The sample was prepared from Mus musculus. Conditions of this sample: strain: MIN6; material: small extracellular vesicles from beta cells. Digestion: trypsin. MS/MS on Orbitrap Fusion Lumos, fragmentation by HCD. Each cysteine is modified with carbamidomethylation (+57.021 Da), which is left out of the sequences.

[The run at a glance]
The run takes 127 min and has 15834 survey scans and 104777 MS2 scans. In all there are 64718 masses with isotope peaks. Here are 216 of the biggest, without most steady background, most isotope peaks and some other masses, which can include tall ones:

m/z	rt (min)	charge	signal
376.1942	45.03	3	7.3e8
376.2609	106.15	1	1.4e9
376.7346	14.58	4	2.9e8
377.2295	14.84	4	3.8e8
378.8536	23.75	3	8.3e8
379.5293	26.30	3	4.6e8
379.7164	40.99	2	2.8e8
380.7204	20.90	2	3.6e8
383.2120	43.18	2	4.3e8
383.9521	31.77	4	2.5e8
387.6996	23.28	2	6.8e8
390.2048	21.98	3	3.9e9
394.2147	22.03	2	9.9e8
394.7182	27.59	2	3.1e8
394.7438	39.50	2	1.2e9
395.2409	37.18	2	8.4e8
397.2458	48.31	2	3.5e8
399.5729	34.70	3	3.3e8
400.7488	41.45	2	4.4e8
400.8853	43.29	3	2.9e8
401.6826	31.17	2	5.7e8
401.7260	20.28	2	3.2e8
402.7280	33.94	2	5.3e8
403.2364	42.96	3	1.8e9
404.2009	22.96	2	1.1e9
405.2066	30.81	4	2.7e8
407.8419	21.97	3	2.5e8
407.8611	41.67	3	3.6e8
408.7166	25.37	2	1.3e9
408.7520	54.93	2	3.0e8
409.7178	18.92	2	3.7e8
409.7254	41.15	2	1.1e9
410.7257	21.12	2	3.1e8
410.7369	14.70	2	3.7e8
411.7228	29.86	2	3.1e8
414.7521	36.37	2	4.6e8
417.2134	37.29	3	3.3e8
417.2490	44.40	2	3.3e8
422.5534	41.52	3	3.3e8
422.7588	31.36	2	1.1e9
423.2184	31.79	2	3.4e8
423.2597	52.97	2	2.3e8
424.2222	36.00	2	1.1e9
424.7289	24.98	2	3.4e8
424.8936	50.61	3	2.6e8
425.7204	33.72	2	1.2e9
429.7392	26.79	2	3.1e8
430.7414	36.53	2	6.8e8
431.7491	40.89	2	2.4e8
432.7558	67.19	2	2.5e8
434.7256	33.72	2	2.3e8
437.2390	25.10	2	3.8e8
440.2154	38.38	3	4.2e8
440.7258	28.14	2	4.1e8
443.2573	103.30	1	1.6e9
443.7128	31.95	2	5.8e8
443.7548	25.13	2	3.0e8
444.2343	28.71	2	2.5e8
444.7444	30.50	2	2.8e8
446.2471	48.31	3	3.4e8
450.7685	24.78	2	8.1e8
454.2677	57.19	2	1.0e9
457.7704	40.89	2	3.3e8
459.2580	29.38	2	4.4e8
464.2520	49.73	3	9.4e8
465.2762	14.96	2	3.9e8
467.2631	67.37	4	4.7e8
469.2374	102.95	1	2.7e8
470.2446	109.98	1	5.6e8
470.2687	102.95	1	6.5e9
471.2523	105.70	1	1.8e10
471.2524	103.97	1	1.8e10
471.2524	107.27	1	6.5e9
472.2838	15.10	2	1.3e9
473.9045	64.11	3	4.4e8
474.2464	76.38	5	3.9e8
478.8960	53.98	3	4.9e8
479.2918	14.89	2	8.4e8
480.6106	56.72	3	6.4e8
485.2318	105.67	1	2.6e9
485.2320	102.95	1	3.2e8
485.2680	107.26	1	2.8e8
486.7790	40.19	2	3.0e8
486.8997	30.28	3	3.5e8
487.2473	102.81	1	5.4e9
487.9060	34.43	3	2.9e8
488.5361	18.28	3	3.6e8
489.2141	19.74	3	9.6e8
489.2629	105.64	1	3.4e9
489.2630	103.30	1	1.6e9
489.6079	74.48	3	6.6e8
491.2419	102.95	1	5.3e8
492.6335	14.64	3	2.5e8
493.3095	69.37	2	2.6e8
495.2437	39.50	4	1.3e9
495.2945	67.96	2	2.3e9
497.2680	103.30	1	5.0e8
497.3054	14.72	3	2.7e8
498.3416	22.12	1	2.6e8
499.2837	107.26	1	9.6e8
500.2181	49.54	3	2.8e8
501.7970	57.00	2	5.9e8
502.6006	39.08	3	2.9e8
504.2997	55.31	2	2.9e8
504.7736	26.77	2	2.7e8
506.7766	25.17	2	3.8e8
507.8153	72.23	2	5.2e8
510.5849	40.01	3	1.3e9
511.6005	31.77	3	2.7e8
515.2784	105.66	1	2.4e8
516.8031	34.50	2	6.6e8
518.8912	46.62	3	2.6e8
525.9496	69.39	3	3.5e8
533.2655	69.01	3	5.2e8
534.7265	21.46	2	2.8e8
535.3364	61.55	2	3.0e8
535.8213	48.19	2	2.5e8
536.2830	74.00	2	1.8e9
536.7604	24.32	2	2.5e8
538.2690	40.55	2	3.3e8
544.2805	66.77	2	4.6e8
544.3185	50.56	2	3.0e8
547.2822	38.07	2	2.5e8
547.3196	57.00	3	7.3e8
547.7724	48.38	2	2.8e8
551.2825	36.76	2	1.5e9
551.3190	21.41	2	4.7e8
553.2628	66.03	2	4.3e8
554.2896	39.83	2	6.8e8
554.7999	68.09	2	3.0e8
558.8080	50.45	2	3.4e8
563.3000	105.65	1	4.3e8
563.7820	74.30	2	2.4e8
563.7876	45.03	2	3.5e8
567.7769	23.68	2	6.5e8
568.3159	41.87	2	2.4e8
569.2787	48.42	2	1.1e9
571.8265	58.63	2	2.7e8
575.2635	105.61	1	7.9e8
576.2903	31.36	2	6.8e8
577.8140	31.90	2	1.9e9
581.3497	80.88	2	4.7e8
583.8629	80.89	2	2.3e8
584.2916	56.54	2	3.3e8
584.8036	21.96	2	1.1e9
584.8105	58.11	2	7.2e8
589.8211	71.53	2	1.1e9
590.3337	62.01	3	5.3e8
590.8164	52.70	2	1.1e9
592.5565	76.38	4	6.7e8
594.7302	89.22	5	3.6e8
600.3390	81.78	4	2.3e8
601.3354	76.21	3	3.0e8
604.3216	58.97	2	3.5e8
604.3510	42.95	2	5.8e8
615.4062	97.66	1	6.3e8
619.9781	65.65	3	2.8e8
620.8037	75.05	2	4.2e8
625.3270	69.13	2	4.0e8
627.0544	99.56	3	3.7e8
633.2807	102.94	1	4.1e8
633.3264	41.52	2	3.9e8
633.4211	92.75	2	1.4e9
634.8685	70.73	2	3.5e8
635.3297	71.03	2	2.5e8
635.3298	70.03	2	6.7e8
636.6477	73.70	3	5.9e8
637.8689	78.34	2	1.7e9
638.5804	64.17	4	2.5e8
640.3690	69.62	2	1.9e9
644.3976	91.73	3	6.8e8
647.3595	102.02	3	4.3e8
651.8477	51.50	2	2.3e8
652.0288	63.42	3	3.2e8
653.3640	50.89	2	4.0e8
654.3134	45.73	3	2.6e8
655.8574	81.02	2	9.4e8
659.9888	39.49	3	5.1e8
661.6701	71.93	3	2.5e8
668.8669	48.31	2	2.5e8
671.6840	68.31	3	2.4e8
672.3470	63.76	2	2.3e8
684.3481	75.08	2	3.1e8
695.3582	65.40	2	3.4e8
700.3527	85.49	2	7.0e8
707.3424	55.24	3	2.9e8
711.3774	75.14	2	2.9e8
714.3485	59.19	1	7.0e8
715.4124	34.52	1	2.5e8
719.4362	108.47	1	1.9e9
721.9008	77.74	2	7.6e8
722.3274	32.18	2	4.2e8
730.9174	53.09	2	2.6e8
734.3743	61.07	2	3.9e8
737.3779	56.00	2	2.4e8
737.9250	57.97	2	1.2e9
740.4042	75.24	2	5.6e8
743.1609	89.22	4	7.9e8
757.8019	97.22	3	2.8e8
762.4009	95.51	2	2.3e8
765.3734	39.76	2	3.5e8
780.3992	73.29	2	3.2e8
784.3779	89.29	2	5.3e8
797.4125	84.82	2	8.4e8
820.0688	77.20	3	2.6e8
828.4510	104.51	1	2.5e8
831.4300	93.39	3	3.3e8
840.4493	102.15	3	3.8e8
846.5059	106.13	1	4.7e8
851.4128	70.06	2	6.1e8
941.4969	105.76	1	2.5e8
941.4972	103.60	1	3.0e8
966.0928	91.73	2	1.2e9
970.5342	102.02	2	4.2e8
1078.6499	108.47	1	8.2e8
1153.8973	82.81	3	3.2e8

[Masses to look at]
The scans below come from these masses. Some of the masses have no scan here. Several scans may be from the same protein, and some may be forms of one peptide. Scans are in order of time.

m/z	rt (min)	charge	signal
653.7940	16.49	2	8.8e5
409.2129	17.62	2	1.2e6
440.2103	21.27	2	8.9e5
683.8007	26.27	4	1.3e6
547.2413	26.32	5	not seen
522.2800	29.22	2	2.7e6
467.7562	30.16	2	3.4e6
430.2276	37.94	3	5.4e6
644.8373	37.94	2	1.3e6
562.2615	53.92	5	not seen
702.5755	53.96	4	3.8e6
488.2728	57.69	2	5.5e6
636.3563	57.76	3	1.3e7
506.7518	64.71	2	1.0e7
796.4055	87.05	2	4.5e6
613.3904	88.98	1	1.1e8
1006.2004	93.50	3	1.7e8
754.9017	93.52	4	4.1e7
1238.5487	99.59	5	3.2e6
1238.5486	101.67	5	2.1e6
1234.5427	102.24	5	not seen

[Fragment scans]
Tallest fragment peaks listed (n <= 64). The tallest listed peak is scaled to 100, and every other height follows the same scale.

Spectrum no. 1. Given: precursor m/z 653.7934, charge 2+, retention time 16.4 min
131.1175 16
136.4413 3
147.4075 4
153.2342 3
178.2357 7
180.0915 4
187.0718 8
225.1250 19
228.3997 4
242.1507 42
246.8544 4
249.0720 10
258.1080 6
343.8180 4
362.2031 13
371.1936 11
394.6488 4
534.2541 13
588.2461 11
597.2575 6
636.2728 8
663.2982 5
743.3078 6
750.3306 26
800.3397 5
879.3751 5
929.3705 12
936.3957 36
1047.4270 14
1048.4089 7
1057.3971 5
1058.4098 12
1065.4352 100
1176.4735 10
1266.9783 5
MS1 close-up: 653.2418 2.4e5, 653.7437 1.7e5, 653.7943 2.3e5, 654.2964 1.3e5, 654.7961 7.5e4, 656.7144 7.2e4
Assignment: QLECFHSEEK
Probability correct: 0.50
Not ruled out: LQECFHSEEK (0.05)
From: Pecanex-like protein 4 (Pcnx4, Q3UVY5), if the peptide is right
Peaks accounted for, taking the likeliest candidate:
131.1175 16 unassigned
136.4413 3 unassigned
147.4075 4 unassigned
153.2342 3 unassigned
178.2357 7 unassigned
180.0915 4 unassigned
187.0718 8 unassigned
225.1250 19 b2-17
228.3997 4 unassigned
242.1507 42 b2
246.8544 4 unassigned
249.0720 10 unassigned
258.1080 6 unassigned
343.8180 4 unassigned
362.2031 13 unassigned
371.1936 11 b3
394.6488 4 unassigned
534.2541 13 unassigned
588.2461 11 unassigned
597.2575 6 unassigned
636.2728 8 unassigned
663.2982 5 unassigned
743.3078 6 unassigned
750.3306 26 unassigned
800.3397 5 unassigned
879.3751 5 unassigned
929.3705 12 unassigned
936.3957 36 y7
1047.4270 14 y8-18
1048.4089 7 y8-17
1057.3971 5 unassigned
1058.4098 12 unassigned
1065.4352 100 y8
1176.4735 10 unassigned
1266.9783 5 unassigned

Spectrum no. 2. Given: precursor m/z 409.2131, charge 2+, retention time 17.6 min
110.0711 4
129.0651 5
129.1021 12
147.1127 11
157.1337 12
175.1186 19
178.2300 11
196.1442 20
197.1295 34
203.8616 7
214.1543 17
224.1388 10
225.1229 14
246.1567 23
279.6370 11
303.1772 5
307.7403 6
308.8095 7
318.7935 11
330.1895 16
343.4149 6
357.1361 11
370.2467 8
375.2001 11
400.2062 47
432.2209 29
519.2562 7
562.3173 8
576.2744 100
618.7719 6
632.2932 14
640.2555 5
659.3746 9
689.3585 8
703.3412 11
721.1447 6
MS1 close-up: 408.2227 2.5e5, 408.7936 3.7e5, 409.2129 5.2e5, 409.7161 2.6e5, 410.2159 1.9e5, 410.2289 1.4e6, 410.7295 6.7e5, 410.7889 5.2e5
Assignment: QLGSGEAR
Probability correct: 0.99
Peaks accounted for:
110.0711 4 unassigned
129.0651 5 unassigned
129.1021 12 unassigned
147.1127 11 unassigned
157.1337 12 unassigned
175.1186 19 y1
178.2300 11 unassigned
196.1442 20 unassigned
197.1295 34 unassigned
203.8616 7 unassigned
214.1543 17 a2
224.1388 10 b2-18
225.1229 14 b2-17
246.1567 23 y2
279.6370 11 y6-18^2
303.1772 5 unassigned
307.7403 6 unassigned
308.8095 7 unassigned
318.7935 11 unassigned
330.1895 16 unassigned
343.4149 6 unassigned
357.1361 11 unassigned
370.2467 8 unassigned
375.2001 11 y3
400.2062 47 precursor-18^2
432.2209 29 y4
519.2562 7 y5
562.3173 8 unassigned
576.2744 100 y6
618.7719 6 unassigned
632.2932 14 unassigned
640.2555 5 unassigned
659.3746 9 unassigned
689.3585 8 y7
703.3412 11 unassigned
721.1447 6 unassigned

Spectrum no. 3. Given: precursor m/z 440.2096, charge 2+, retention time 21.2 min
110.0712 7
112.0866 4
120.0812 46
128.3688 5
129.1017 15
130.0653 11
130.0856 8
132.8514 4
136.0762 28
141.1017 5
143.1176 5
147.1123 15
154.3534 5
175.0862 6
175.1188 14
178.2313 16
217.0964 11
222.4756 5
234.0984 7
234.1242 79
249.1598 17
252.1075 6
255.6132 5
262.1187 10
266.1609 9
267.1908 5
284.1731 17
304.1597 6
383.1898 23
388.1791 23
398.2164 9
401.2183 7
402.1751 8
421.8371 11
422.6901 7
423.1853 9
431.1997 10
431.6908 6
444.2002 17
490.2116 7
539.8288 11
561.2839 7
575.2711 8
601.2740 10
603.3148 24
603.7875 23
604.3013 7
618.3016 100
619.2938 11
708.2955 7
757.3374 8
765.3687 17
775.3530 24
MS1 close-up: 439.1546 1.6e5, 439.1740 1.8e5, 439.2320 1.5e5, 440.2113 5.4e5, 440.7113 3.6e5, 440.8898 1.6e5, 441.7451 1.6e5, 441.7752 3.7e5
Assignment: NFGYNHK
Probability correct: 0.99
From: Proton-coupled zinc antiporter SLC30A8 (Slc30a8, Q8BGG0)
Peaks accounted for:
110.0712 7 immonium H
112.0866 4 unassigned
120.0812 46 immonium F
128.3688 5 unassigned
129.1017 15 y1-18
130.0653 11 unassigned
130.0856 8 y1-17
132.8514 4 unassigned
136.0762 28 immonium Y
141.1017 5 unassigned
143.1176 5 unassigned
147.1123 15 y1
154.3534 5 unassigned
175.0862 6 unassigned
175.1188 14 unassigned
178.2313 16 unassigned
217.0964 11 unassigned
222.4756 5 unassigned
234.0984 7 unassigned
234.1242 79 a2
249.1598 17 unassigned
252.1075 6 unassigned
255.6132 5 unassigned
262.1187 10 b2
266.1609 9 y2-18
267.1908 5 unassigned
284.1731 17 y2
304.1597 6 unassigned
383.1898 23 y6^2
388.1791 23 unassigned
398.2164 9 y3
401.2183 7 unassigned
402.1751 8 unassigned
421.8371 11 unassigned
422.6901 7 unassigned
423.1853 9 unassigned
431.1997 10 precursor-18^2
431.6908 6 precursor-17^2
444.2002 17 unassigned
490.2116 7 unassigned
539.8288 11 unassigned
561.2839 7 y4
575.2711 8 unassigned
601.2740 10 y5-17
603.3148 24 unassigned
603.7875 23 unassigned
604.3013 7 unassigned
618.3016 100 y5
619.2938 11 unassigned
708.2955 7 unassigned
757.3374 8 unassigned
765.3687 17 y6
775.3530 24 unassigned

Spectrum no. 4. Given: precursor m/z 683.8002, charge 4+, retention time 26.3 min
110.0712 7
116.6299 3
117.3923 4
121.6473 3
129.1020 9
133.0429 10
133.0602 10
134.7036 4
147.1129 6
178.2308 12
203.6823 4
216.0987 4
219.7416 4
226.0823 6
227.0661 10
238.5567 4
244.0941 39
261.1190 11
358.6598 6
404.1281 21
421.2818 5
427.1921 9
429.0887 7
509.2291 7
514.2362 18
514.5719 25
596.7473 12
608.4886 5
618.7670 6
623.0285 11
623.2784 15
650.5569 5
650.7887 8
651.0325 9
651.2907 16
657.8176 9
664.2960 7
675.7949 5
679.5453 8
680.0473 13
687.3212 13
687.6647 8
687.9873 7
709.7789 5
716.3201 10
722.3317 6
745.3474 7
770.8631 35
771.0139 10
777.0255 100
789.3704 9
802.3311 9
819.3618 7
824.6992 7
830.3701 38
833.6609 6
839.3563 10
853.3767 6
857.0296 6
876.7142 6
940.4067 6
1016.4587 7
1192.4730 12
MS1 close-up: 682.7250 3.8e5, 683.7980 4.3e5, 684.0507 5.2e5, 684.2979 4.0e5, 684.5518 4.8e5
Assignment: DQCPGDRPEHPEAGGIYHCHNSAK
Probability correct: 0.90
From: Proton-coupled zinc antiporter SLC30A8 (Slc30a8, Q8BGG0)
Peaks accounted for:
110.0712 7 immonium H
116.6299 3 unassigned
117.3923 4 unassigned
121.6473 3 unassigned
129.1020 9 y1-18
133.0429 10 immonium C(cam)
133.0602 10 unassigned
134.7036 4 unassigned
147.1129 6 y1
178.2308 12 unassigned
203.6823 4 unassigned
216.0987 4 a2
219.7416 4 unassigned
226.0823 6 b2-18
227.0661 10 b2-17
238.5567 4 unassigned
244.0941 39 b2
261.1190 11 unassigned
358.6598 6 y6^2
404.1281 21 b3
421.2818 5 unassigned
427.1921 9 y7^2
429.0887 7 unassigned
509.2291 7 unassigned
514.2362 18 y14^3
514.5719 25 y14^3 iso1
596.7473 12 b10^2
608.4886 5 unassigned
618.7670 6 unassigned
623.0285 11 y22^4
623.2784 15 y22^4 iso1
650.5569 5 unassigned
650.7887 8 unassigned
651.0325 9 unassigned
651.2907 16 unassigned
657.8176 9 unassigned
664.2960 7 unassigned
675.7949 5 unassigned
679.5453 8 precursor-17^4
680.0473 13 unassigned
687.3212 13 y18^3
687.6647 8 unassigned
687.9873 7 unassigned
709.7789 5 b12^2
716.3201 10 y6
722.3317 6 y13^2
745.3474 7 unassigned
770.8631 35 y14^2
771.0139 10 unassigned
777.0255 100 y21^3
789.3704 9 unassigned
802.3311 9 b15^2
819.3618 7 unassigned
824.6992 7 unassigned
830.3701 38 y22^3
833.6609 6 unassigned
839.3563 10 unassigned
853.3767 6 y7
857.0296 6 unassigned
876.7142 6 unassigned
940.4067 6 b17^2
1016.4587 7 unassigned
1192.4730 12 b10

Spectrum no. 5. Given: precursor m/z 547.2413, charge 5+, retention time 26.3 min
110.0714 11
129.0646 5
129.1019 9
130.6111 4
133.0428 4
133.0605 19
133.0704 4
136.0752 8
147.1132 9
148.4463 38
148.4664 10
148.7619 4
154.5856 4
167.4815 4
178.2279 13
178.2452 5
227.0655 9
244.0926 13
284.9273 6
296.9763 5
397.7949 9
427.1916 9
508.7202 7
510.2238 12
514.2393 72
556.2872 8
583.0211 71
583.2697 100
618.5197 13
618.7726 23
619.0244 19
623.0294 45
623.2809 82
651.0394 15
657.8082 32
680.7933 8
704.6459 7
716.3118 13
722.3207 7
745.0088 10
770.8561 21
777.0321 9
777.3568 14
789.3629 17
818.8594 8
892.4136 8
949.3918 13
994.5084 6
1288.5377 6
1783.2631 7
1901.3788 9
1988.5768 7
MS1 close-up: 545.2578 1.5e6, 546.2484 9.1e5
The same neutral mass as scan 4, in a different charge state and at about the same time. Recurring here: that scan's b2, y1, y6, y7^2, y13^2, y14^2, y14^3 and y21^3.
Assignment: DQCPGDRPEHPEAGGIYHCHNSAK
Probability correct: 0.90
From: Proton-coupled zinc antiporter SLC30A8 (Slc30a8, Q8BGG0)
Peaks accounted for:
110.0714 11 immonium H
129.0646 5 unassigned
129.1019 9 y1-18
130.6111 4 unassigned
133.0428 4 immonium C(cam)
133.0605 19 unassigned
133.0704 4 unassigned
136.0752 8 immonium Y
147.1132 9 y1
148.4463 38 unassigned
148.4664 10 unassigned
148.7619 4 unassigned
154.5856 4 unassigned
167.4815 4 unassigned
178.2279 13 unassigned
178.2452 5 unassigned
227.0655 9 b2-17
244.0926 13 b2
284.9273 6 unassigned
296.9763 5 unassigned
397.7949 9 unassigned
427.1916 9 y7^2
508.7202 7 y8^2
510.2238 12 unassigned
514.2393 72 y14^3
556.2872 8 y5
583.0211 71 unassigned
583.2697 100 unassigned
618.5197 13 unassigned
618.7726 23 unassigned
619.0244 19 unassigned
623.0294 45 unassigned
623.2809 82 unassigned
651.0394 15 unassigned
657.8082 32 y12^2
680.7933 8 unassigned
704.6459 7 unassigned
716.3118 13 y6
722.3207 7 y13^2
745.0088 10 unassigned
770.8561 21 y14^2
777.0321 9 y21^3
777.3568 14 unassigned
789.3629 17 unassigned
818.8594 8 unassigned
892.4136 8 unassigned
949.3918 13 unassigned
994.5084 6 unassigned
1288.5377 6 unassigned
1783.2631 7 unassigned
1901.3788 9 unassigned
1988.5768 7 unassigned

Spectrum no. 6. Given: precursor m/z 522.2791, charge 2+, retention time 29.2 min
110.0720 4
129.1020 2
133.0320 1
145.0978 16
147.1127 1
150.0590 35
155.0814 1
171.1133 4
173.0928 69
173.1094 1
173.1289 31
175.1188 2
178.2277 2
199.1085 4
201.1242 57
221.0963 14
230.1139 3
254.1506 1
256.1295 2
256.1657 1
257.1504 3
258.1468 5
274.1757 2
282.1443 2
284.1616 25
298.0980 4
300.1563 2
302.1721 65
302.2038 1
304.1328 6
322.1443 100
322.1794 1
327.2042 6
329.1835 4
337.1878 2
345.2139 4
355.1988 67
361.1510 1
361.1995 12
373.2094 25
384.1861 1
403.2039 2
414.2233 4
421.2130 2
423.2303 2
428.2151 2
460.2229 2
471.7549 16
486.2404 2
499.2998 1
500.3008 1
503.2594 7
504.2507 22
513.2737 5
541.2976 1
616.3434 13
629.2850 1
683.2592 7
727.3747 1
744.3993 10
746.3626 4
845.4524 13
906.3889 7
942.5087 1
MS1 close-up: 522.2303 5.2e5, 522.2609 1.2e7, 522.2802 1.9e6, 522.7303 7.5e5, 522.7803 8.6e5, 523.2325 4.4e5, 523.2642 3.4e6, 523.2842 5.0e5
Assignment: TPTQLEGAAR
Probability correct: 0.90
From: Metastasis-associated protein MTA2 (Mta2, Q9R190)
Peaks accounted for:
110.0720 4 unassigned
129.1020 2 unassigned
133.0320 1 unassigned
145.0978 16 unassigned
147.1127 1 unassigned
150.0590 35 unassigned
155.0814 1 unassigned
171.1133 4 a2
173.0928 69 unassigned
173.1094 1 unassigned
173.1289 31 unassigned
175.1188 2 y1
178.2277 2 unassigned
199.1085 4 b2
201.1242 57 unassigned
221.0963 14 unassigned
230.1139 3 unassigned
254.1506 1 unassigned
256.1295 2 unassigned
256.1657 1 unassigned
257.1504 3 unassigned
258.1468 5 unassigned
274.1757 2 unassigned
282.1443 2 b3-18
284.1616 25 unassigned
298.0980 4 unassigned
300.1563 2 b3
302.1721 65 unassigned
302.2038 1 unassigned
304.1328 6 unassigned
322.1443 100 unassigned
322.1794 1 unassigned
327.2042 6 unassigned
329.1835 4 unassigned
337.1878 2 unassigned
345.2139 4 unassigned
355.1988 67 unassigned
361.1510 1 unassigned
361.1995 12 unassigned
373.2094 25 unassigned
384.1861 1 unassigned
403.2039 2 unassigned
414.2233 4 y8-18^2
421.2130 2 unassigned
423.2303 2 y8^2
428.2151 2 b4
460.2229 2 unassigned
471.7549 16 y9^2
486.2404 2 unassigned
499.2998 1 unassigned
500.3008 1 unassigned
503.2594 7 y5
504.2507 22 unassigned
513.2737 5 precursor-18^2
541.2976 1 b5
616.3434 13 y6
629.2850 1 unassigned
683.2592 7 unassigned
727.3747 1 b7
744.3993 10 y7
746.3626 4 unassigned
845.4524 13 y8
906.3889 7 unassigned
942.5087 1 y9

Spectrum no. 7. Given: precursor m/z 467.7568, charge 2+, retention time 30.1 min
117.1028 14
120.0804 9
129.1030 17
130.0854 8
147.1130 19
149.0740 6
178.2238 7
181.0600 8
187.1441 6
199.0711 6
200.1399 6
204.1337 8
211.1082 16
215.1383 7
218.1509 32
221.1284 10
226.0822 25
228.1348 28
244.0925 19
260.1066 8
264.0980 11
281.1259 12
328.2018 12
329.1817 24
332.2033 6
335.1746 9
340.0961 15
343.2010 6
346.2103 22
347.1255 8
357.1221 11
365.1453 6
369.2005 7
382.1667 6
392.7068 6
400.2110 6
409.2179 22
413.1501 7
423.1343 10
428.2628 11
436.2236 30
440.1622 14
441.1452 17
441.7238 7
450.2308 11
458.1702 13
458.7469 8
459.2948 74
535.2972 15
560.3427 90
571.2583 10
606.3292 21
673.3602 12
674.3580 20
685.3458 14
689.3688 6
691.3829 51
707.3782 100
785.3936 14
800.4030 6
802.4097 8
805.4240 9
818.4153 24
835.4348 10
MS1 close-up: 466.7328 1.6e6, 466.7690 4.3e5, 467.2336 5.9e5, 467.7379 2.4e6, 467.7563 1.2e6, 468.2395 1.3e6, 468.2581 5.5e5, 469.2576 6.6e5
Assignment: VQTAVTMGK
Probability correct: 0.99
From: Charged multivesicular body protein 1B2 (Chmp1b2, Q9CQD4) (or a close relative)
Peaks accounted for:
117.1028 14 unassigned
120.0804 9 unassigned
129.1030 17 y1-18
130.0854 8 y1-17
147.1130 19 y1
149.0740 6 unassigned
178.2238 7 unassigned
181.0600 8 unassigned
187.1441 6 unassigned
199.0711 6 unassigned
200.1399 6 a2
204.1337 8 y2
211.1082 16 b2-17
215.1383 7 unassigned
218.1509 32 unassigned
221.1284 10 unassigned
226.0822 25 unassigned
228.1348 28 b2
244.0925 19 unassigned
260.1066 8 unassigned
264.0980 11 unassigned
281.1259 12 unassigned
328.2018 12 unassigned
329.1817 24 b3
332.2033 6 unassigned
335.1746 9 y3
340.0961 15 unassigned
343.2010 6 unassigned
346.2103 22 unassigned
347.1255 8 unassigned
357.1221 11 unassigned
365.1453 6 unassigned
369.2005 7 unassigned
382.1667 6 unassigned
392.7068 6 unassigned
400.2110 6 unassigned
409.2179 22 y8-18^2
413.1501 7 unassigned
423.1343 10 unassigned
428.2628 11 unassigned
436.2236 30 y4
440.1622 14 unassigned
441.1452 17 unassigned
441.7238 7 unassigned
450.2308 11 unassigned
458.1702 13 unassigned
458.7469 8 precursor-18^2
459.2948 74 unassigned
535.2972 15 y5
560.3427 90 unassigned
571.2583 10 unassigned
606.3292 21 y6
673.3602 12 unassigned
674.3580 20 unassigned
685.3458 14 unassigned
689.3688 6 y7-18
691.3829 51 unassigned
707.3782 100 y7
785.3936 14 unassigned
800.4030 6 unassigned
802.4097 8 unassigned
805.4240 9 unassigned
818.4153 24 y8-17
835.4348 10 y8
Another precursor seems to contribute: ENMTLQAK [z=2] - y2 (218.1509), b2 (244.0925), y3 (346.2103), y4 (459.2948), y5 (560.3427), y6 (691.3829), y7 (805.4240)

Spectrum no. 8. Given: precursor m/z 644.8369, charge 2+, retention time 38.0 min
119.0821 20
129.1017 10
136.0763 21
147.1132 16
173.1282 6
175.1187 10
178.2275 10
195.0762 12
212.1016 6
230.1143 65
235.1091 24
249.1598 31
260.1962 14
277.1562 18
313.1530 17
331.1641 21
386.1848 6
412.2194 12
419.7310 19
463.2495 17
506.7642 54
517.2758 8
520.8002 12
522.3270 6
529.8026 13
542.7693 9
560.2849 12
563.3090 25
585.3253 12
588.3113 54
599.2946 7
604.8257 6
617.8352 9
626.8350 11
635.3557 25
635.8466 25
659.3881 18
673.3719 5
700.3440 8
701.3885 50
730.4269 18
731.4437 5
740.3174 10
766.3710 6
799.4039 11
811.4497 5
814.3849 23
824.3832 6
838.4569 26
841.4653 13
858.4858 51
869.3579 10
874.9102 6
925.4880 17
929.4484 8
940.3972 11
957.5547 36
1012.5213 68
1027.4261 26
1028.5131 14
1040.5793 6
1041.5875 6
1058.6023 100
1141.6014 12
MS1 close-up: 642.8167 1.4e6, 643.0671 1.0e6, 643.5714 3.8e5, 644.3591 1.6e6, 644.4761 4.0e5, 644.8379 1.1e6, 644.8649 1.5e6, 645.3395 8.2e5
Assignment: YLSSHIANVER
Probability correct: 0.99
Peaks accounted for:
119.0821 20 unassigned
129.1017 10 unassigned
136.0763 21 immonium Y
147.1132 16 unassigned
173.1282 6 unassigned
175.1187 10 y1
178.2275 10 unassigned
195.0762 12 unassigned
212.1016 6 unassigned
230.1143 65 unassigned
235.1091 24 unassigned
249.1598 31 a2
260.1962 14 unassigned
277.1562 18 b2
313.1530 17 unassigned
331.1641 21 unassigned
386.1848 6 unassigned
412.2194 12 unassigned
419.7310 19 y7^2
463.2495 17 y8^2
506.7642 54 y9^2
517.2758 8 y4
520.8002 12 unassigned
522.3270 6 unassigned
529.8026 13 unassigned
542.7693 9 unassigned
560.2849 12 unassigned
563.3090 25 y10^2
585.3253 12 unassigned
588.3113 54 y5
599.2946 7 unassigned
604.8257 6 unassigned
617.8352 9 unassigned
626.8350 11 unassigned
635.3557 25 unassigned
635.8466 25 unassigned
659.3881 18 unassigned
673.3719 5 unassigned
700.3440 8 unassigned
701.3885 50 y6
730.4269 18 unassigned
731.4437 5 unassigned
740.3174 10 unassigned
766.3710 6 unassigned
799.4039 11 unassigned
811.4497 5 unassigned
814.3849 23 unassigned
824.3832 6 unassigned
838.4569 26 y7
841.4653 13 unassigned
858.4858 51 unassigned
869.3579 10 unassigned
874.9102 6 unassigned
925.4880 17 y8
929.4484 8 unassigned
940.3972 11 unassigned
957.5547 36 unassigned
1012.5213 68 y9
1027.4261 26 unassigned
1028.5131 14 unassigned
1040.5793 6 unassigned
1041.5875 6 unassigned
1058.6023 100 unassigned
1141.6014 12 unassigned

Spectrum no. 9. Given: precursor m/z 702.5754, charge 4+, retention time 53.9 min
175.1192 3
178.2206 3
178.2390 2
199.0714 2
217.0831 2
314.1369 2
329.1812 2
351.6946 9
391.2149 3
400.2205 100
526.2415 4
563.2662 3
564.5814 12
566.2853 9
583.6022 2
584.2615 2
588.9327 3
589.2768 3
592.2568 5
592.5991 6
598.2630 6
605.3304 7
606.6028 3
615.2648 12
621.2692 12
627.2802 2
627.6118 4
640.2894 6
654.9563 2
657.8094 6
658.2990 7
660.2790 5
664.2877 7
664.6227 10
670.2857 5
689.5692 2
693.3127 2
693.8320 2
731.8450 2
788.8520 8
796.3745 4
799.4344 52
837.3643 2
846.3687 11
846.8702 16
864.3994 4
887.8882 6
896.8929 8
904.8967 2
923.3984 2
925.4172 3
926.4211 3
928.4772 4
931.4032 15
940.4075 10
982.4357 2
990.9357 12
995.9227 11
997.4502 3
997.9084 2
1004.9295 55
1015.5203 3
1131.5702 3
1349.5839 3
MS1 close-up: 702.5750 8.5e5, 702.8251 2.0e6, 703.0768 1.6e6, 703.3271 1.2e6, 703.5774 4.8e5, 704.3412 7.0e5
Assignment: AEMGRN(+0.98)RDFVHFDDTSEPPTETVR
Probability correct: 0.90
Peaks accounted for:
175.1192 3 y1
178.2206 3 unassigned
178.2390 2 unassigned
199.0714 2 internal-DT-18
217.0831 2 internal-DT
314.1369 2 internal-SEP
329.1812 2 unassigned
351.6946 9 y6^2
391.2149 3 y7-18^2
400.2205 100 y7^2
526.2415 4 b13^3
563.2662 3 unassigned
564.5814 12 b14^3
566.2853 9 unassigned
583.6022 2 unassigned
584.2615 2 unassigned
588.9327 3 unassigned
589.2768 3 b10^2
592.2568 5 unassigned
592.5991 6 unassigned
598.2630 6 b15^3
605.3304 7 y5
606.6028 3 unassigned
615.2648 12 unassigned
621.2692 12 unassigned
627.2802 2 b16^3
627.6118 4 b16^3 iso1
640.2894 6 unassigned
654.9563 2 unassigned
657.8094 6 b11^2
658.2990 7 unassigned
660.2790 5 b6
664.2877 7 unassigned
664.6227 10 unassigned
670.2857 5 b17^3
689.5692 2 unassigned
693.3127 2 unassigned
693.8320 2 unassigned
731.8450 2 unassigned
788.8520 8 b13^2
796.3745 4 unassigned
799.4344 52 y7
837.3643 2 b14-18^2
846.3687 11 b14^2
846.8702 16 b14^2 iso1
864.3994 4 unassigned
887.8882 6 b15-18^2
896.8929 8 b15^2
904.8967 2 unassigned
923.3984 2 unassigned
925.4172 3 unassigned
926.4211 3 unassigned
928.4772 4 y8
931.4032 15 b8
940.4075 10 b16^2
982.4357 2 unassigned
990.9357 12 unassigned
995.9227 11 b17-18^2
997.4502 3 unassigned
997.9084 2 unassigned
1004.9295 55 b17^2
1015.5203 3 y9
1131.5702 3 unassigned
1349.5839 3 unassigned

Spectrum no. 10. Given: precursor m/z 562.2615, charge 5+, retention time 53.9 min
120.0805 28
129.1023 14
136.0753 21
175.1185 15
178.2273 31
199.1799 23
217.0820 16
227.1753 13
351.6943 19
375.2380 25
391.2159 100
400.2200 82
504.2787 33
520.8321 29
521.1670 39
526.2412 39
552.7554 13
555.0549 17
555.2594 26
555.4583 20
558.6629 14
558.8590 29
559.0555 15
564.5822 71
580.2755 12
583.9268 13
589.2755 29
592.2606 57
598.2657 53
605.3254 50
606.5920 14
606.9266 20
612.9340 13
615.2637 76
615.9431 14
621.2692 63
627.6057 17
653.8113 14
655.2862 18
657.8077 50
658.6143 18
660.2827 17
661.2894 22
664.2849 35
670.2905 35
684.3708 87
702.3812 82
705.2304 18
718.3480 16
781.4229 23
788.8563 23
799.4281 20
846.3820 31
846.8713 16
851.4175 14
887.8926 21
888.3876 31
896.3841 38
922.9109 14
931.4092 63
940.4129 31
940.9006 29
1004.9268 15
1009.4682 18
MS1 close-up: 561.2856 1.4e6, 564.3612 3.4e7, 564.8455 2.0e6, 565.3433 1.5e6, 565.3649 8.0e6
Same neutral mass as scan 9, in a different charge state and at about the same time. Shared peaks include that scan's b16^2, b17^2, b17^3, y1, y5, y6^2, y7 and y7^2.
Assignment: AEMGRN(+0.98)RDFVHFDDTSEPPTETVR
Probability correct: 0.90
Peaks accounted for:
120.0805 28 immonium F
129.1023 14 unassigned
136.0753 21 unassigned
175.1185 15 y1
178.2273 31 unassigned
199.1799 23 unassigned
217.0820 16 internal-DT
227.1753 13 unassigned
351.6943 19 y6^2
375.2380 25 y3
391.2159 100 y7-18^2
400.2200 82 y7^2
504.2787 33 y4
520.8321 29 unassigned
521.1670 39 unassigned
526.2412 39 b13^3
552.7554 13 unassigned
555.0549 17 unassigned
555.2594 26 unassigned
555.4583 20 unassigned
558.6629 14 precursor-18^5
558.8590 29 precursor-17^5
559.0555 15 precursor-17^5 iso1
564.5822 71 b14^3
580.2755 12 b10-18^2
583.9268 13 unassigned
589.2755 29 b10^2
592.2606 57 unassigned
598.2657 53 b15^3
605.3254 50 y5
606.5920 14 unassigned
606.9266 20 unassigned
612.9340 13 unassigned
615.2637 76 unassigned
615.9431 14 unassigned
621.2692 63 unassigned
627.6057 17 unassigned
653.8113 14 unassigned
655.2862 18 unassigned
657.8077 50 b11^2
658.6143 18 unassigned
660.2827 17 b6
661.2894 22 unassigned
664.2849 35 unassigned
670.2905 35 b17^3
684.3708 87 y6-18
702.3812 82 y6
705.2304 18 unassigned
718.3480 16 unassigned
781.4229 23 y7-18
788.8563 23 b13^2
799.4281 20 y7
846.3820 31 b14^2
846.8713 16 unassigned
851.4175 14 unassigned
887.8926 21 b15-18^2
888.3876 31 b15-17^2
896.3841 38 unassigned
922.9109 14 unassigned
931.4092 63 b8
940.4129 31 b16^2
940.9006 29 unassigned
1004.9268 15 b17^2
1009.4682 18 unassigned

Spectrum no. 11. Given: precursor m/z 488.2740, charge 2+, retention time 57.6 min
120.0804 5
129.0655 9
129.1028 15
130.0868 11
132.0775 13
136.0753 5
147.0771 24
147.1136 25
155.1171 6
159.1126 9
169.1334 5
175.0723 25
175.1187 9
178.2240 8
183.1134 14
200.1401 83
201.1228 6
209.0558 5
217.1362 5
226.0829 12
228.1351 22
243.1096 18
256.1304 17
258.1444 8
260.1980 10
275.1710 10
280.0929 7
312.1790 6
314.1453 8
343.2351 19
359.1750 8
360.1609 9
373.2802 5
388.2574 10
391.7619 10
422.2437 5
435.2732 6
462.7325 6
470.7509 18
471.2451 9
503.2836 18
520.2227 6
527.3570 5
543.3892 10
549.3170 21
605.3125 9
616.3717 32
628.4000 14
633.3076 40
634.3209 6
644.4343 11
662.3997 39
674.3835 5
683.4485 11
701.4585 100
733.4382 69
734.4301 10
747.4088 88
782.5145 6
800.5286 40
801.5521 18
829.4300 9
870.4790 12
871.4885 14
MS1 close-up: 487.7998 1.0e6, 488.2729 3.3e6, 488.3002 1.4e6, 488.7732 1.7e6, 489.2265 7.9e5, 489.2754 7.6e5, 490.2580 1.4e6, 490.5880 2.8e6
Assignment: NLMIDIQK at M+1
Probability correct: 0.90
From: Cell adhesion molecule 1 (Cadm1, Q8R5M8)
Peaks accounted for:
120.0804 5 unassigned
129.0655 9 unassigned
129.1028 15 y1-18
130.0868 11 y1-17
132.0775 13 unassigned
136.0753 5 unassigned
147.0771 24 unassigned
147.1136 25 y1
155.1171 6 unassigned
159.1126 9 unassigned
169.1334 5 unassigned
175.0723 25 unassigned
175.1187 9 unassigned
178.2240 8 unassigned
183.1134 14 unassigned
200.1401 83 a2
201.1228 6 unassigned
209.0558 5 unassigned
217.1362 5 unassigned
226.0829 12 unassigned
228.1351 22 b2
243.1096 18 unassigned
256.1304 17 unassigned
258.1444 8 y2-17
260.1980 10 unassigned
275.1710 10 y2
280.0929 7 unassigned
312.1790 6 unassigned
314.1453 8 unassigned
343.2351 19 unassigned
359.1750 8 b3
360.1609 9 internal-MID
373.2802 5 unassigned
388.2574 10 y3
391.7619 10 unassigned
422.2437 5 y7-17^2
435.2732 6 unassigned
462.7325 6 unassigned
470.7509 18 unassigned
471.2451 9 unassigned
503.2836 18 y4
520.2227 6 unassigned
527.3570 5 unassigned
543.3892 10 unassigned
549.3170 21 unassigned
605.3125 9 unassigned
616.3717 32 y5
628.4000 14 unassigned
633.3076 40 unassigned
634.3209 6 unassigned
644.4343 11 unassigned
662.3997 39 unassigned
674.3835 5 unassigned
683.4485 11 unassigned
701.4585 100 unassigned
733.4382 69 unassigned
734.4301 10 unassigned
747.4088 88 y6
782.5145 6 unassigned
800.5286 40 unassigned
801.5521 18 unassigned
829.4300 9 unassigned
870.4790 12 unassigned
871.4885 14 unassigned
Another precursor seems to contribute: SSVGTGLLLK [z=2] - b2 (175.0723), y2 (260.1980), y3 (373.2802), y5 (543.3892), y6 (644.4343), y7 (701.4585), y8 (800.5286)

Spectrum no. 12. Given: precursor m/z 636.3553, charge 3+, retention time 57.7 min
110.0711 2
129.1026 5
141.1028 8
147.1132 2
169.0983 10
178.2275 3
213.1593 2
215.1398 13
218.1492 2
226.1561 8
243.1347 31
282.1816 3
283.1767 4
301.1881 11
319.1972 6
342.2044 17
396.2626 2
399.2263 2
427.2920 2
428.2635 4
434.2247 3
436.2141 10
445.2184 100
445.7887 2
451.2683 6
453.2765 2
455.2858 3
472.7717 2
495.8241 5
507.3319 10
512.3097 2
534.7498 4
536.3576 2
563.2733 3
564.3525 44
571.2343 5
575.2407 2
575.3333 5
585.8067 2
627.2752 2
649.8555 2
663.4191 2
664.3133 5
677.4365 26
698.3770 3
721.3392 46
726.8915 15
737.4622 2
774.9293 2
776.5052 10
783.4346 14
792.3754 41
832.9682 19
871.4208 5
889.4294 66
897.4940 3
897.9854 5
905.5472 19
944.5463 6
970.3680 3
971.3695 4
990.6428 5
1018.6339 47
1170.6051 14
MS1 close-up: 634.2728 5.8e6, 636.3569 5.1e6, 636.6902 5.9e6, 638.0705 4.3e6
Assignment: LEVLGPKPALPAGTEDTAK
Probability correct: 0.99
Peaks accounted for:
110.0711 2 unassigned
129.1026 5 y1-18
141.1028 8 internal-PA-28
147.1132 2 y1
169.0983 10 internal-PA
178.2275 3 unassigned
213.1593 2 internal-VL
215.1398 13 a2
218.1492 2 y2
226.1561 8 internal-PK
243.1347 31 b2
282.1816 3 internal-PAL
283.1767 4 internal-GPK
301.1881 11 y3-18
319.1972 6 y3
342.2044 17 b3
396.2626 2 internal-LGPK
399.2263 2 internal-EVLG
427.2920 2 a4
428.2635 4 unassigned
434.2247 3 y4
436.2141 10 y9-18^2
445.2184 100 y9^2
445.7887 2 unassigned
451.2683 6 unassigned
453.2765 2 b9^2
455.2858 3 b4
472.7717 2 unassigned
495.8241 5 unassigned
507.3319 10 internal-PKPAL
512.3097 2 b5
534.7498 4 unassigned
536.3576 2 unassigned
563.2733 3 y5
564.3525 44 unassigned
571.2343 5 internal-PAGTED
575.2407 2 unassigned
575.3333 5 unassigned
585.8067 2 y12^2
627.2752 2 unassigned
649.8555 2 y13^2
663.4191 2 unassigned
664.3133 5 y6
677.4365 26 unassigned
698.3770 3 y14^2
721.3392 46 y7
726.8915 15 y15^2
737.4622 2 b7
774.9293 2 y16-17^2
776.5052 10 unassigned
783.4346 14 y16^2
792.3754 41 y8
832.9682 19 y17^2
871.4208 5 y9-18
889.4294 66 y9
897.4940 3 y18^2
897.9854 5 unassigned
905.5472 19 b9
944.5463 6 unassigned
970.3680 3 unassigned
971.3695 4 unassigned
990.6428 5 a10
1018.6339 47 b10
1170.6051 14 y12

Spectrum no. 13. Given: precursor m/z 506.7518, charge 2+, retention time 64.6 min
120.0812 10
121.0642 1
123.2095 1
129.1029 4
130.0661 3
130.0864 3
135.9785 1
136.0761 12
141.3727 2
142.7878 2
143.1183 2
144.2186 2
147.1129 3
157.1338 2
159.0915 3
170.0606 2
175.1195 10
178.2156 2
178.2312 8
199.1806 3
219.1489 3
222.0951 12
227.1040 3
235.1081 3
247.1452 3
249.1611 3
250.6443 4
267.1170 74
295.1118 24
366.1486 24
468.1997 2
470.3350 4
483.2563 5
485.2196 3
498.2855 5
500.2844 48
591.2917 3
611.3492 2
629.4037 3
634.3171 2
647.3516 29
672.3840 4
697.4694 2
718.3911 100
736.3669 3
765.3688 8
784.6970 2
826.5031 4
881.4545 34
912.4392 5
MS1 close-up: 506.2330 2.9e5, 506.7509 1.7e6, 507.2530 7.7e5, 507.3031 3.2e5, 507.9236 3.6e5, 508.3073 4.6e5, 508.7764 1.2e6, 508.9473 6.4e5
Assignment: MYAFPLDR
Probability correct: 0.99
From: Proton-coupled zinc antiporter SLC30A8 (Slc30a8, Q8BGG0)
Peaks accounted for:
120.0812 10 immonium F
121.0642 1 unassigned
123.2095 1 unassigned
129.1029 4 unassigned
130.0661 3 unassigned
130.0864 3 unassigned
135.9785 1 unassigned
136.0761 12 immonium Y
141.3727 2 unassigned
142.7878 2 unassigned
143.1183 2 unassigned
144.2186 2 unassigned
147.1129 3 unassigned
157.1338 2 unassigned
159.0915 3 unassigned
170.0606 2 unassigned
175.1195 10 y1
178.2156 2 unassigned
178.2312 8 unassigned
199.1806 3 unassigned
219.1489 3 unassigned
222.0951 12 unassigned
227.1040 3 unassigned
235.1081 3 internal-YA
247.1452 3 unassigned
249.1611 3 unassigned
250.6443 4 y4^2
267.1170 74 a2
295.1118 24 b2
366.1486 24 b3
468.1997 2 unassigned
470.3350 4 unassigned
483.2563 5 y4-17
485.2196 3 unassigned
498.2855 5 unassigned
500.2844 48 y4
591.2917 3 unassigned
611.3492 2 unassigned
629.4037 3 unassigned
634.3171 2 unassigned
647.3516 29 y5
672.3840 4 unassigned
697.4694 2 unassigned
718.3911 100 y6
736.3669 3 unassigned
765.3688 8 unassigned
784.6970 2 unassigned
826.5031 4 unassigned
881.4545 34 y7
912.4392 5 unassigned

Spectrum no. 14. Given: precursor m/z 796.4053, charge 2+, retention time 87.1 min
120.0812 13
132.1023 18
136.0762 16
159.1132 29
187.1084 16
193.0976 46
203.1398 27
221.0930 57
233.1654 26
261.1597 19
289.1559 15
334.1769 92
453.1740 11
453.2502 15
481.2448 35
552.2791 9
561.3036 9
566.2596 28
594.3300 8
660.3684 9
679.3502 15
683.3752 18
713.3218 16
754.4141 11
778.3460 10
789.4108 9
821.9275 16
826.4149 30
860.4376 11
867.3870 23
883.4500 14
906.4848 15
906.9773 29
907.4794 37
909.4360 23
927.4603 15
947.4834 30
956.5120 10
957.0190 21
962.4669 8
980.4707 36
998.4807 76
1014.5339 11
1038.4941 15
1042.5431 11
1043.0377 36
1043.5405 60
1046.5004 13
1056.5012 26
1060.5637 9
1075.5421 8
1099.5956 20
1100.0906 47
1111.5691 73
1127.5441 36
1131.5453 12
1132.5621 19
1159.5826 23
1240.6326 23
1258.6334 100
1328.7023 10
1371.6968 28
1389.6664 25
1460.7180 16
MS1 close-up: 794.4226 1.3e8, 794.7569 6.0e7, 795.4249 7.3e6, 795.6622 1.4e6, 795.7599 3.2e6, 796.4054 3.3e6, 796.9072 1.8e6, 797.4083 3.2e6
Assignment: GYIFIDEAHITEAL
Probability correct: 0.99
Peaks accounted for:
120.0812 13 immonium F
132.1023 18 y1
136.0762 16 immonium Y
159.1132 29 unassigned
187.1084 16 unassigned
193.0976 46 a2
203.1398 27 y2
221.0930 57 b2
233.1654 26 internal-IF-28
261.1597 19 internal-IF
289.1559 15 unassigned
334.1769 92 b3
453.1740 11 internal-DEAH
453.2502 15 a4
481.2448 35 b4
552.2791 9 unassigned
561.3036 9 unassigned
566.2596 28 unassigned
594.3300 8 b5
660.3684 9 unassigned
679.3502 15 unassigned
683.3752 18 y6
713.3218 16 unassigned
754.4141 11 y7
778.3460 10 unassigned
789.4108 9 unassigned
821.9275 16 unassigned
826.4149 30 unassigned
860.4376 11 unassigned
867.3870 23 unassigned
883.4500 14 y8
906.4848 15 unassigned
906.9773 29 unassigned
907.4794 37 unassigned
909.4360 23 b8
927.4603 15 unassigned
947.4834 30 unassigned
956.5120 10 unassigned
957.0190 21 unassigned
962.4669 8 unassigned
980.4707 36 y9-18
998.4807 76 y9
1014.5339 11 unassigned
1038.4941 15 unassigned
1042.5431 11 unassigned
1043.0377 36 unassigned
1043.5405 60 unassigned
1046.5004 13 b9
1056.5012 26 unassigned
1060.5637 9 unassigned
1075.5421 8 unassigned
1099.5956 20 unassigned
1100.0906 47 unassigned
1111.5691 73 y10
1127.5441 36 unassigned
1131.5453 12 unassigned
1132.5621 19 unassigned
1159.5826 23 b10
1240.6326 23 y11-18
1258.6334 100 y11
1328.7023 10 unassigned
1371.6968 28 unassigned
1389.6664 25 b12
1460.7180 16 b13

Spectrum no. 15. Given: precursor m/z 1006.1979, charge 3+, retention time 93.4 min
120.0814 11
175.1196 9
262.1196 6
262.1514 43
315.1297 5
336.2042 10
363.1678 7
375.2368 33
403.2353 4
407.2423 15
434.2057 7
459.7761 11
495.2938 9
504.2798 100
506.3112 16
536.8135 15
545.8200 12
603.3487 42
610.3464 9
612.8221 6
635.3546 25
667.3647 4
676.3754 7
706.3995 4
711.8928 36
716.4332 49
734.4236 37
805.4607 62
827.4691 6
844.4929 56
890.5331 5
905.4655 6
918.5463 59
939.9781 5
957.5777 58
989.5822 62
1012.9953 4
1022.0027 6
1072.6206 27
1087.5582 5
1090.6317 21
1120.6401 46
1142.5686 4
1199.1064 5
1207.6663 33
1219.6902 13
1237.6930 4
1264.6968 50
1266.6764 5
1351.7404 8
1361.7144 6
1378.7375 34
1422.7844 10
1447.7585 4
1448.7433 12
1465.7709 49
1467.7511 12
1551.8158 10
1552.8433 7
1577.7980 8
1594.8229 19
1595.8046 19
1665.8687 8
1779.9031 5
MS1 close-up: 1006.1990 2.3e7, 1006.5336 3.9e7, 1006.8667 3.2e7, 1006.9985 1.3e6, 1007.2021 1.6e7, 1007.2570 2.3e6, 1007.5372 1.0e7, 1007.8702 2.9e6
Assignment: VVHAVEVALATFNAESNGSYLQLVEISR
Probability correct: 0.99
Peaks accounted for:
120.0814 11 immonium F
175.1196 9 y1
262.1196 6 internal-FN
262.1514 43 y2
315.1297 5 internal-NAE
336.2042 10 b3
363.1678 7 internal-TFN
375.2368 33 y3
403.2353 4 b8^2
407.2423 15 b4
434.2057 7 internal-ATFN
459.7761 11 b9^2
495.2938 9 b10^2
504.2798 100 y4
506.3112 16 b5
536.8135 15 b11-18^2
545.8200 12 b11^2
603.3487 42 y5
610.3464 9 b12-18^2
612.8221 6 unassigned
635.3546 25 b6
667.3647 4 b13-18^2
676.3754 7 b13^2
706.3995 4 unassigned
711.8928 36 b14^2
716.4332 49 y6
734.4236 37 b7
805.4607 62 b8
827.4691 6 y7-17
844.4929 56 y7
890.5331 5 unassigned
905.4655 6 b18^2
918.5463 59 b9
939.9781 5 b19-18^2
957.5777 58 y8
989.5822 62 b10
1012.9953 4 unassigned
1022.0027 6 b20-17^2
1072.6206 27 b11-18
1087.5582 5 unassigned
1090.6317 21 b11
1120.6401 46 y9
1142.5686 4 b22-17^2
1199.1064 5 b23-17^2
1207.6663 33 y10
1219.6902 13 b12-18
1237.6930 4 b12
1264.6968 50 y11
1266.6764 5 unassigned
1351.7404 8 b13
1361.7144 6 y12-17
1378.7375 34 y12
1422.7844 10 b14
1447.7585 4 y13-18
1448.7433 12 y13-17
1465.7709 49 y13
1467.7511 12 unassigned
1551.8158 10 b15
1552.8433 7 unassigned
1577.7980 8 y14-17
1594.8229 19 y14
1595.8046 19 unassigned
1665.8687 8 unassigned
1779.9031 5 y16

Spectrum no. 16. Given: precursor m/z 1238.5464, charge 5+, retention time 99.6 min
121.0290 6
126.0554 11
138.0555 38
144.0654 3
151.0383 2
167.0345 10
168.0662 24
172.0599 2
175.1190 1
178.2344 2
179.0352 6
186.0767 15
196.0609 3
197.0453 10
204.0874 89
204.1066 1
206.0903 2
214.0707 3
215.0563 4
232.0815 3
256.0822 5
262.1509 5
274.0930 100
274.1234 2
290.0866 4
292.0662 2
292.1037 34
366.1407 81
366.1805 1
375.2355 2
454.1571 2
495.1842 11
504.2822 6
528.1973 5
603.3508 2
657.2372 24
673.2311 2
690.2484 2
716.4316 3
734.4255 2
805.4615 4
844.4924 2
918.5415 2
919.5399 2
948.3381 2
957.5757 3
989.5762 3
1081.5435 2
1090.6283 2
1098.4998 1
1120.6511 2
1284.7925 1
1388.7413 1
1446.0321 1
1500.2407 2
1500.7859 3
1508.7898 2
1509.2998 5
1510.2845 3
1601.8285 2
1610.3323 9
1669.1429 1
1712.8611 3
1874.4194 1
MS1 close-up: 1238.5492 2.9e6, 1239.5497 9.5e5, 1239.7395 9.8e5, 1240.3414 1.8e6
Assignment: VVHAVEVALATFNAESNGSYLQLVEISR plus an N-glycan near 3172 Da; its composition is open
Probability correct: 0.90
Peaks accounted for:
121.0290 6 unassigned
126.0554 11 unassigned
138.0555 38 oxonium HexNAc fragment
144.0654 3 oxonium HexNAc fragment
151.0383 2 unassigned
167.0345 10 unassigned
168.0662 24 oxonium HexNAc-2H2O
172.0599 2 unassigned
175.1190 1 y1
178.2344 2 unassigned
179.0352 6 unassigned
186.0767 15 oxonium HexNAc-H2O
196.0609 3 unassigned
197.0453 10 unassigned
204.0874 89 oxonium HexNAc
204.1066 1 unassigned
206.0903 2 unassigned
214.0707 3 unassigned
215.0563 4 unassigned
232.0815 3 unassigned
256.0822 5 unassigned
262.1509 5 y2
274.0930 100 unassigned
274.1234 2 unassigned
290.0866 4 unassigned
292.0662 2 unassigned
292.1037 34 unassigned
366.1407 81 oxonium HexHexNAc
366.1805 1 unassigned
375.2355 2 y3
454.1571 2 unassigned
495.1842 11 unassigned
504.2822 6 y4
528.1973 5 oxonium Hex2HexNAc
603.3508 2 y5
657.2372 24 unassigned
673.2311 2 unassigned
690.2484 2 unassigned
716.4316 3 y6
734.4255 2 b7
805.4615 4 b8
844.4924 2 y7
918.5415 2 b9
919.5399 2 b9 iso1
948.3381 2 unassigned
957.5757 3 y8
989.5762 3 b10
1081.5435 2 unassigned
1090.6283 2 b11
1098.4998 1 unassigned
1120.6511 2 y9
1284.7925 1 unassigned
1388.7413 1 unassigned
1446.0321 1 unassigned
1500.2407 2 unassigned
1500.7859 3 unassigned
1508.7898 2 Y0^2
1509.2998 5 Y0^2 iso1
1510.2845 3 unassigned
1601.8285 2 unassigned
1610.3323 9 Y1^2
1669.1429 1 unassigned
1712.8611 3 unassigned
1874.4194 1 unassigned

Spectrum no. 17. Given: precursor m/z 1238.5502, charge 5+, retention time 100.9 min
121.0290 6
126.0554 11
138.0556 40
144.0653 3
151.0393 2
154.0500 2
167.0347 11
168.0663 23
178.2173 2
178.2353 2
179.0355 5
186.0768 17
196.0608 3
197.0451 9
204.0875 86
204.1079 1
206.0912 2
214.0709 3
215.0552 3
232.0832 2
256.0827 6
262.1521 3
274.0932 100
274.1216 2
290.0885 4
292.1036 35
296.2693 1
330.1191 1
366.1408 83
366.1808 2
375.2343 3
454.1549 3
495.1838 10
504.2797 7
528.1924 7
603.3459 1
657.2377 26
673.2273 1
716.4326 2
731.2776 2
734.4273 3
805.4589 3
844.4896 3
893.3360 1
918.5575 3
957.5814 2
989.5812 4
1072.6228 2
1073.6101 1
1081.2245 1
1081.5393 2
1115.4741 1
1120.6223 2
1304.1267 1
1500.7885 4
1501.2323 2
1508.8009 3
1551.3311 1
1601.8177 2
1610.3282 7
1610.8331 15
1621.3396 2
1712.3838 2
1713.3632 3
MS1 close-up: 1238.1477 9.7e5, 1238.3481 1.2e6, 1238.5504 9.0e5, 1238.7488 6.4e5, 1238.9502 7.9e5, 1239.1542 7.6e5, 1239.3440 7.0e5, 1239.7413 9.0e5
Assignment: VVHAVEVALATFNAESNGSYLQLVEISR with an N-glycan of about 3172 Da, composition not settled
Probability correct: 0.90
Peaks accounted for:
121.0290 6 unassigned
126.0554 11 unassigned
138.0556 40 oxonium HexNAc fragment
144.0653 3 oxonium HexNAc fragment
151.0393 2 unassigned
154.0500 2 unassigned
167.0347 11 unassigned
168.0663 23 oxonium HexNAc-2H2O
178.2173 2 unassigned
178.2353 2 unassigned
179.0355 5 unassigned
186.0768 17 oxonium HexNAc-H2O
196.0608 3 unassigned
197.0451 9 unassigned
204.0875 86 oxonium HexNAc
204.1079 1 unassigned
206.0912 2 unassigned
214.0709 3 unassigned
215.0552 3 unassigned
232.0832 2 unassigned
256.0827 6 unassigned
262.1521 3 y2
274.0932 100 unassigned
274.1216 2 unassigned
290.0885 4 unassigned
292.1036 35 unassigned
296.2693 1 unassigned
330.1191 1 unassigned
366.1408 83 oxonium HexHexNAc
366.1808 2 unassigned
375.2343 3 y3
454.1549 3 unassigned
495.1838 10 unassigned
504.2797 7 y4
528.1924 7 oxonium Hex2HexNAc
603.3459 1 y5
657.2377 26 unassigned
673.2273 1 unassigned
716.4326 2 y6
731.2776 2 unassigned
734.4273 3 b7
805.4589 3 b8
844.4896 3 y7
893.3360 1 unassigned
918.5575 3 b9
957.5814 2 y8
989.5812 4 b10
1072.6228 2 b11-18
1073.6101 1 unassigned
1081.2245 1 unassigned
1081.5393 2 unassigned
1115.4741 1 unassigned
1120.6223 2 y9
1304.1267 1 unassigned
1500.7885 4 unassigned
1501.2323 2 unassigned
1508.8009 3 Y0^2
1551.3311 1 unassigned
1601.8177 2 unassigned
1610.3282 7 Y1^2
1610.8331 15 Y1^2 iso1
1621.3396 2 unassigned
1712.3838 2 unassigned
1713.3632 3 unassigned

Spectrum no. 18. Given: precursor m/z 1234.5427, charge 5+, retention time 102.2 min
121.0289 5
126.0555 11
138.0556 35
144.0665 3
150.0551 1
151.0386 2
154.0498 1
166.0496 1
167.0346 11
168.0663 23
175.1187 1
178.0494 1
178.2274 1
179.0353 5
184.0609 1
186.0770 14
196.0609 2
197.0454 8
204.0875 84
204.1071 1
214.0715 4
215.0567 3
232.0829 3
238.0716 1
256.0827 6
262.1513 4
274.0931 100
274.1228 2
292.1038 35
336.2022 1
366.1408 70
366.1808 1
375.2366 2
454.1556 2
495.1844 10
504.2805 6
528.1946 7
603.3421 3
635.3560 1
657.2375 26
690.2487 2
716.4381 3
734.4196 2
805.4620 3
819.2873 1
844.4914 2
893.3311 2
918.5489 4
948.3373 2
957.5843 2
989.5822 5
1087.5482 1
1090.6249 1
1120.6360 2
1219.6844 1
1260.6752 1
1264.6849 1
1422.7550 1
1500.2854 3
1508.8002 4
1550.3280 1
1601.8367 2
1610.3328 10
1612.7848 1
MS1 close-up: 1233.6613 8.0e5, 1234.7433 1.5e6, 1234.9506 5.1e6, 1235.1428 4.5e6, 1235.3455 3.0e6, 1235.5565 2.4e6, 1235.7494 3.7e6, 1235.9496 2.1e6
Assignment: VVHAVEVALATFNAESN(+3152.10)GSYLQLVEISR
Probability correct: 0.90
Peaks accounted for:
121.0289 5 unassigned
126.0555 11 unassigned
138.0556 35 oxonium HexNAc fragment
144.0665 3 oxonium HexNAc fragment
150.0551 1 unassigned
151.0386 2 unassigned
154.0498 1 unassigned
166.0496 1 unassigned
167.0346 11 unassigned
168.0663 23 oxonium HexNAc-2H2O
175.1187 1 y1
178.0494 1 unassigned
178.2274 1 unassigned
179.0353 5 unassigned
184.0609 1 unassigned
186.0770 14 oxonium HexNAc-H2O
196.0609 2 unassigned
197.0454 8 unassigned
204.0875 84 oxonium HexNAc
204.1071 1 unassigned
214.0715 4 unassigned
215.0567 3 unassigned
232.0829 3 unassigned
238.0716 1 unassigned
256.0827 6 unassigned
262.1513 4 y2
274.0931 100 oxonium NeuAc-H2O
274.1228 2 unassigned
292.1038 35 oxonium NeuAc
336.2022 1 b3
366.1408 70 oxonium HexHexNAc
366.1808 1 unassigned
375.2366 2 y3
454.1556 2 unassigned
495.1844 10 unassigned
504.2805 6 y4
528.1946 7 oxonium Hex2HexNAc
603.3421 3 y5
635.3560 1 b6
657.2375 26 oxonium HexHexNAcNeuAc
690.2487 2 unassigned
716.4381 3 y6
734.4196 2 b7
805.4620 3 b8
819.2873 1 unassigned
844.4914 2 y7
893.3311 2 unassigned
918.5489 4 b9
948.3373 2 unassigned
957.5843 2 y8
989.5822 5 b10
1087.5482 1 unassigned
1090.6249 1 b11
1120.6360 2 y9
1219.6844 1 b12-18
1260.6752 1 unassigned
1264.6849 1 y11
1422.7550 1 b14
1500.2854 3 unassigned
1508.8002 4 Y0^2
1550.3280 1 unassigned
1601.8367 2 unassigned
1610.3328 10 Y1^2
1612.7848 1 unassigned

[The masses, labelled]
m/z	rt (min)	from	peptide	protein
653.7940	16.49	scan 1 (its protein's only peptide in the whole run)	QLECFHSEEK (uncertain)	Pcnx4, if the peptide is right (rests on one peptide)
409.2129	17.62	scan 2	QLGSGEAR	-
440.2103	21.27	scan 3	NFGYNHK	Slc30a8
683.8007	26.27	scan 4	DQCPGDRPEHPEAGGIYHCHNSAK	Slc30a8
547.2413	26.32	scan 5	DQCPGDRPEHPEAGGIYHCHNSAK	Slc30a8
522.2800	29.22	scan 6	TPTQLEGAAR	Mta2
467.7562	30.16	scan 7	VQTAVTMGK	Chmp1b2 (or a close relative)
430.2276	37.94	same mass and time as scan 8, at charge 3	YLSSHIANVER	-
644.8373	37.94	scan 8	YLSSHIANVER	-
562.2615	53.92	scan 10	AEMGRN(+0.98)RDFVHFDDTSEPPTETVR	-
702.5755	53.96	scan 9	AEMGRN(+0.98)RDFVHFDDTSEPPTETVR	-
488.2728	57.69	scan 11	NLMIDIQK at M+1	Cadm1
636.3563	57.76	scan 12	LEVLGPKPALPAGTEDTAK	-
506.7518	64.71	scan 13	MYAFPLDR	Slc30a8
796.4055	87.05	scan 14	GYIFIDEAHITEAL	-
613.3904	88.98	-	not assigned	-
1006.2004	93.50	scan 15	VVHAVEVALATFNAESNGSYLQLVEISR	-
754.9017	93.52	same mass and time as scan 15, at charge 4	VVHAVEVALATFNAESNGSYLQLVEISR	-
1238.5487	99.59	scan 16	VVHAVEVALATFNAESNGSYLQLVEISR carrying about 3172 Da of N-glycan of unsettled composition	-
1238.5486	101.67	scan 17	VVHAVEVALATFNAESNGSYLQLVEISR plus an N-glycan near 3172 Da; its composition is open	-
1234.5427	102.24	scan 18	VVHAVEVALATFNAESN(+3152.10)GSYLQLVEISR	-

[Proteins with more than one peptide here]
- Scans 3, 4, 5 and 13: 3 peptides of Proton-coupled zinc antiporter SLC30A8 (Slc30a8, Q8BGG0). These scans cover residues 17-24, 34-57 and 199-205 of its 367 residues.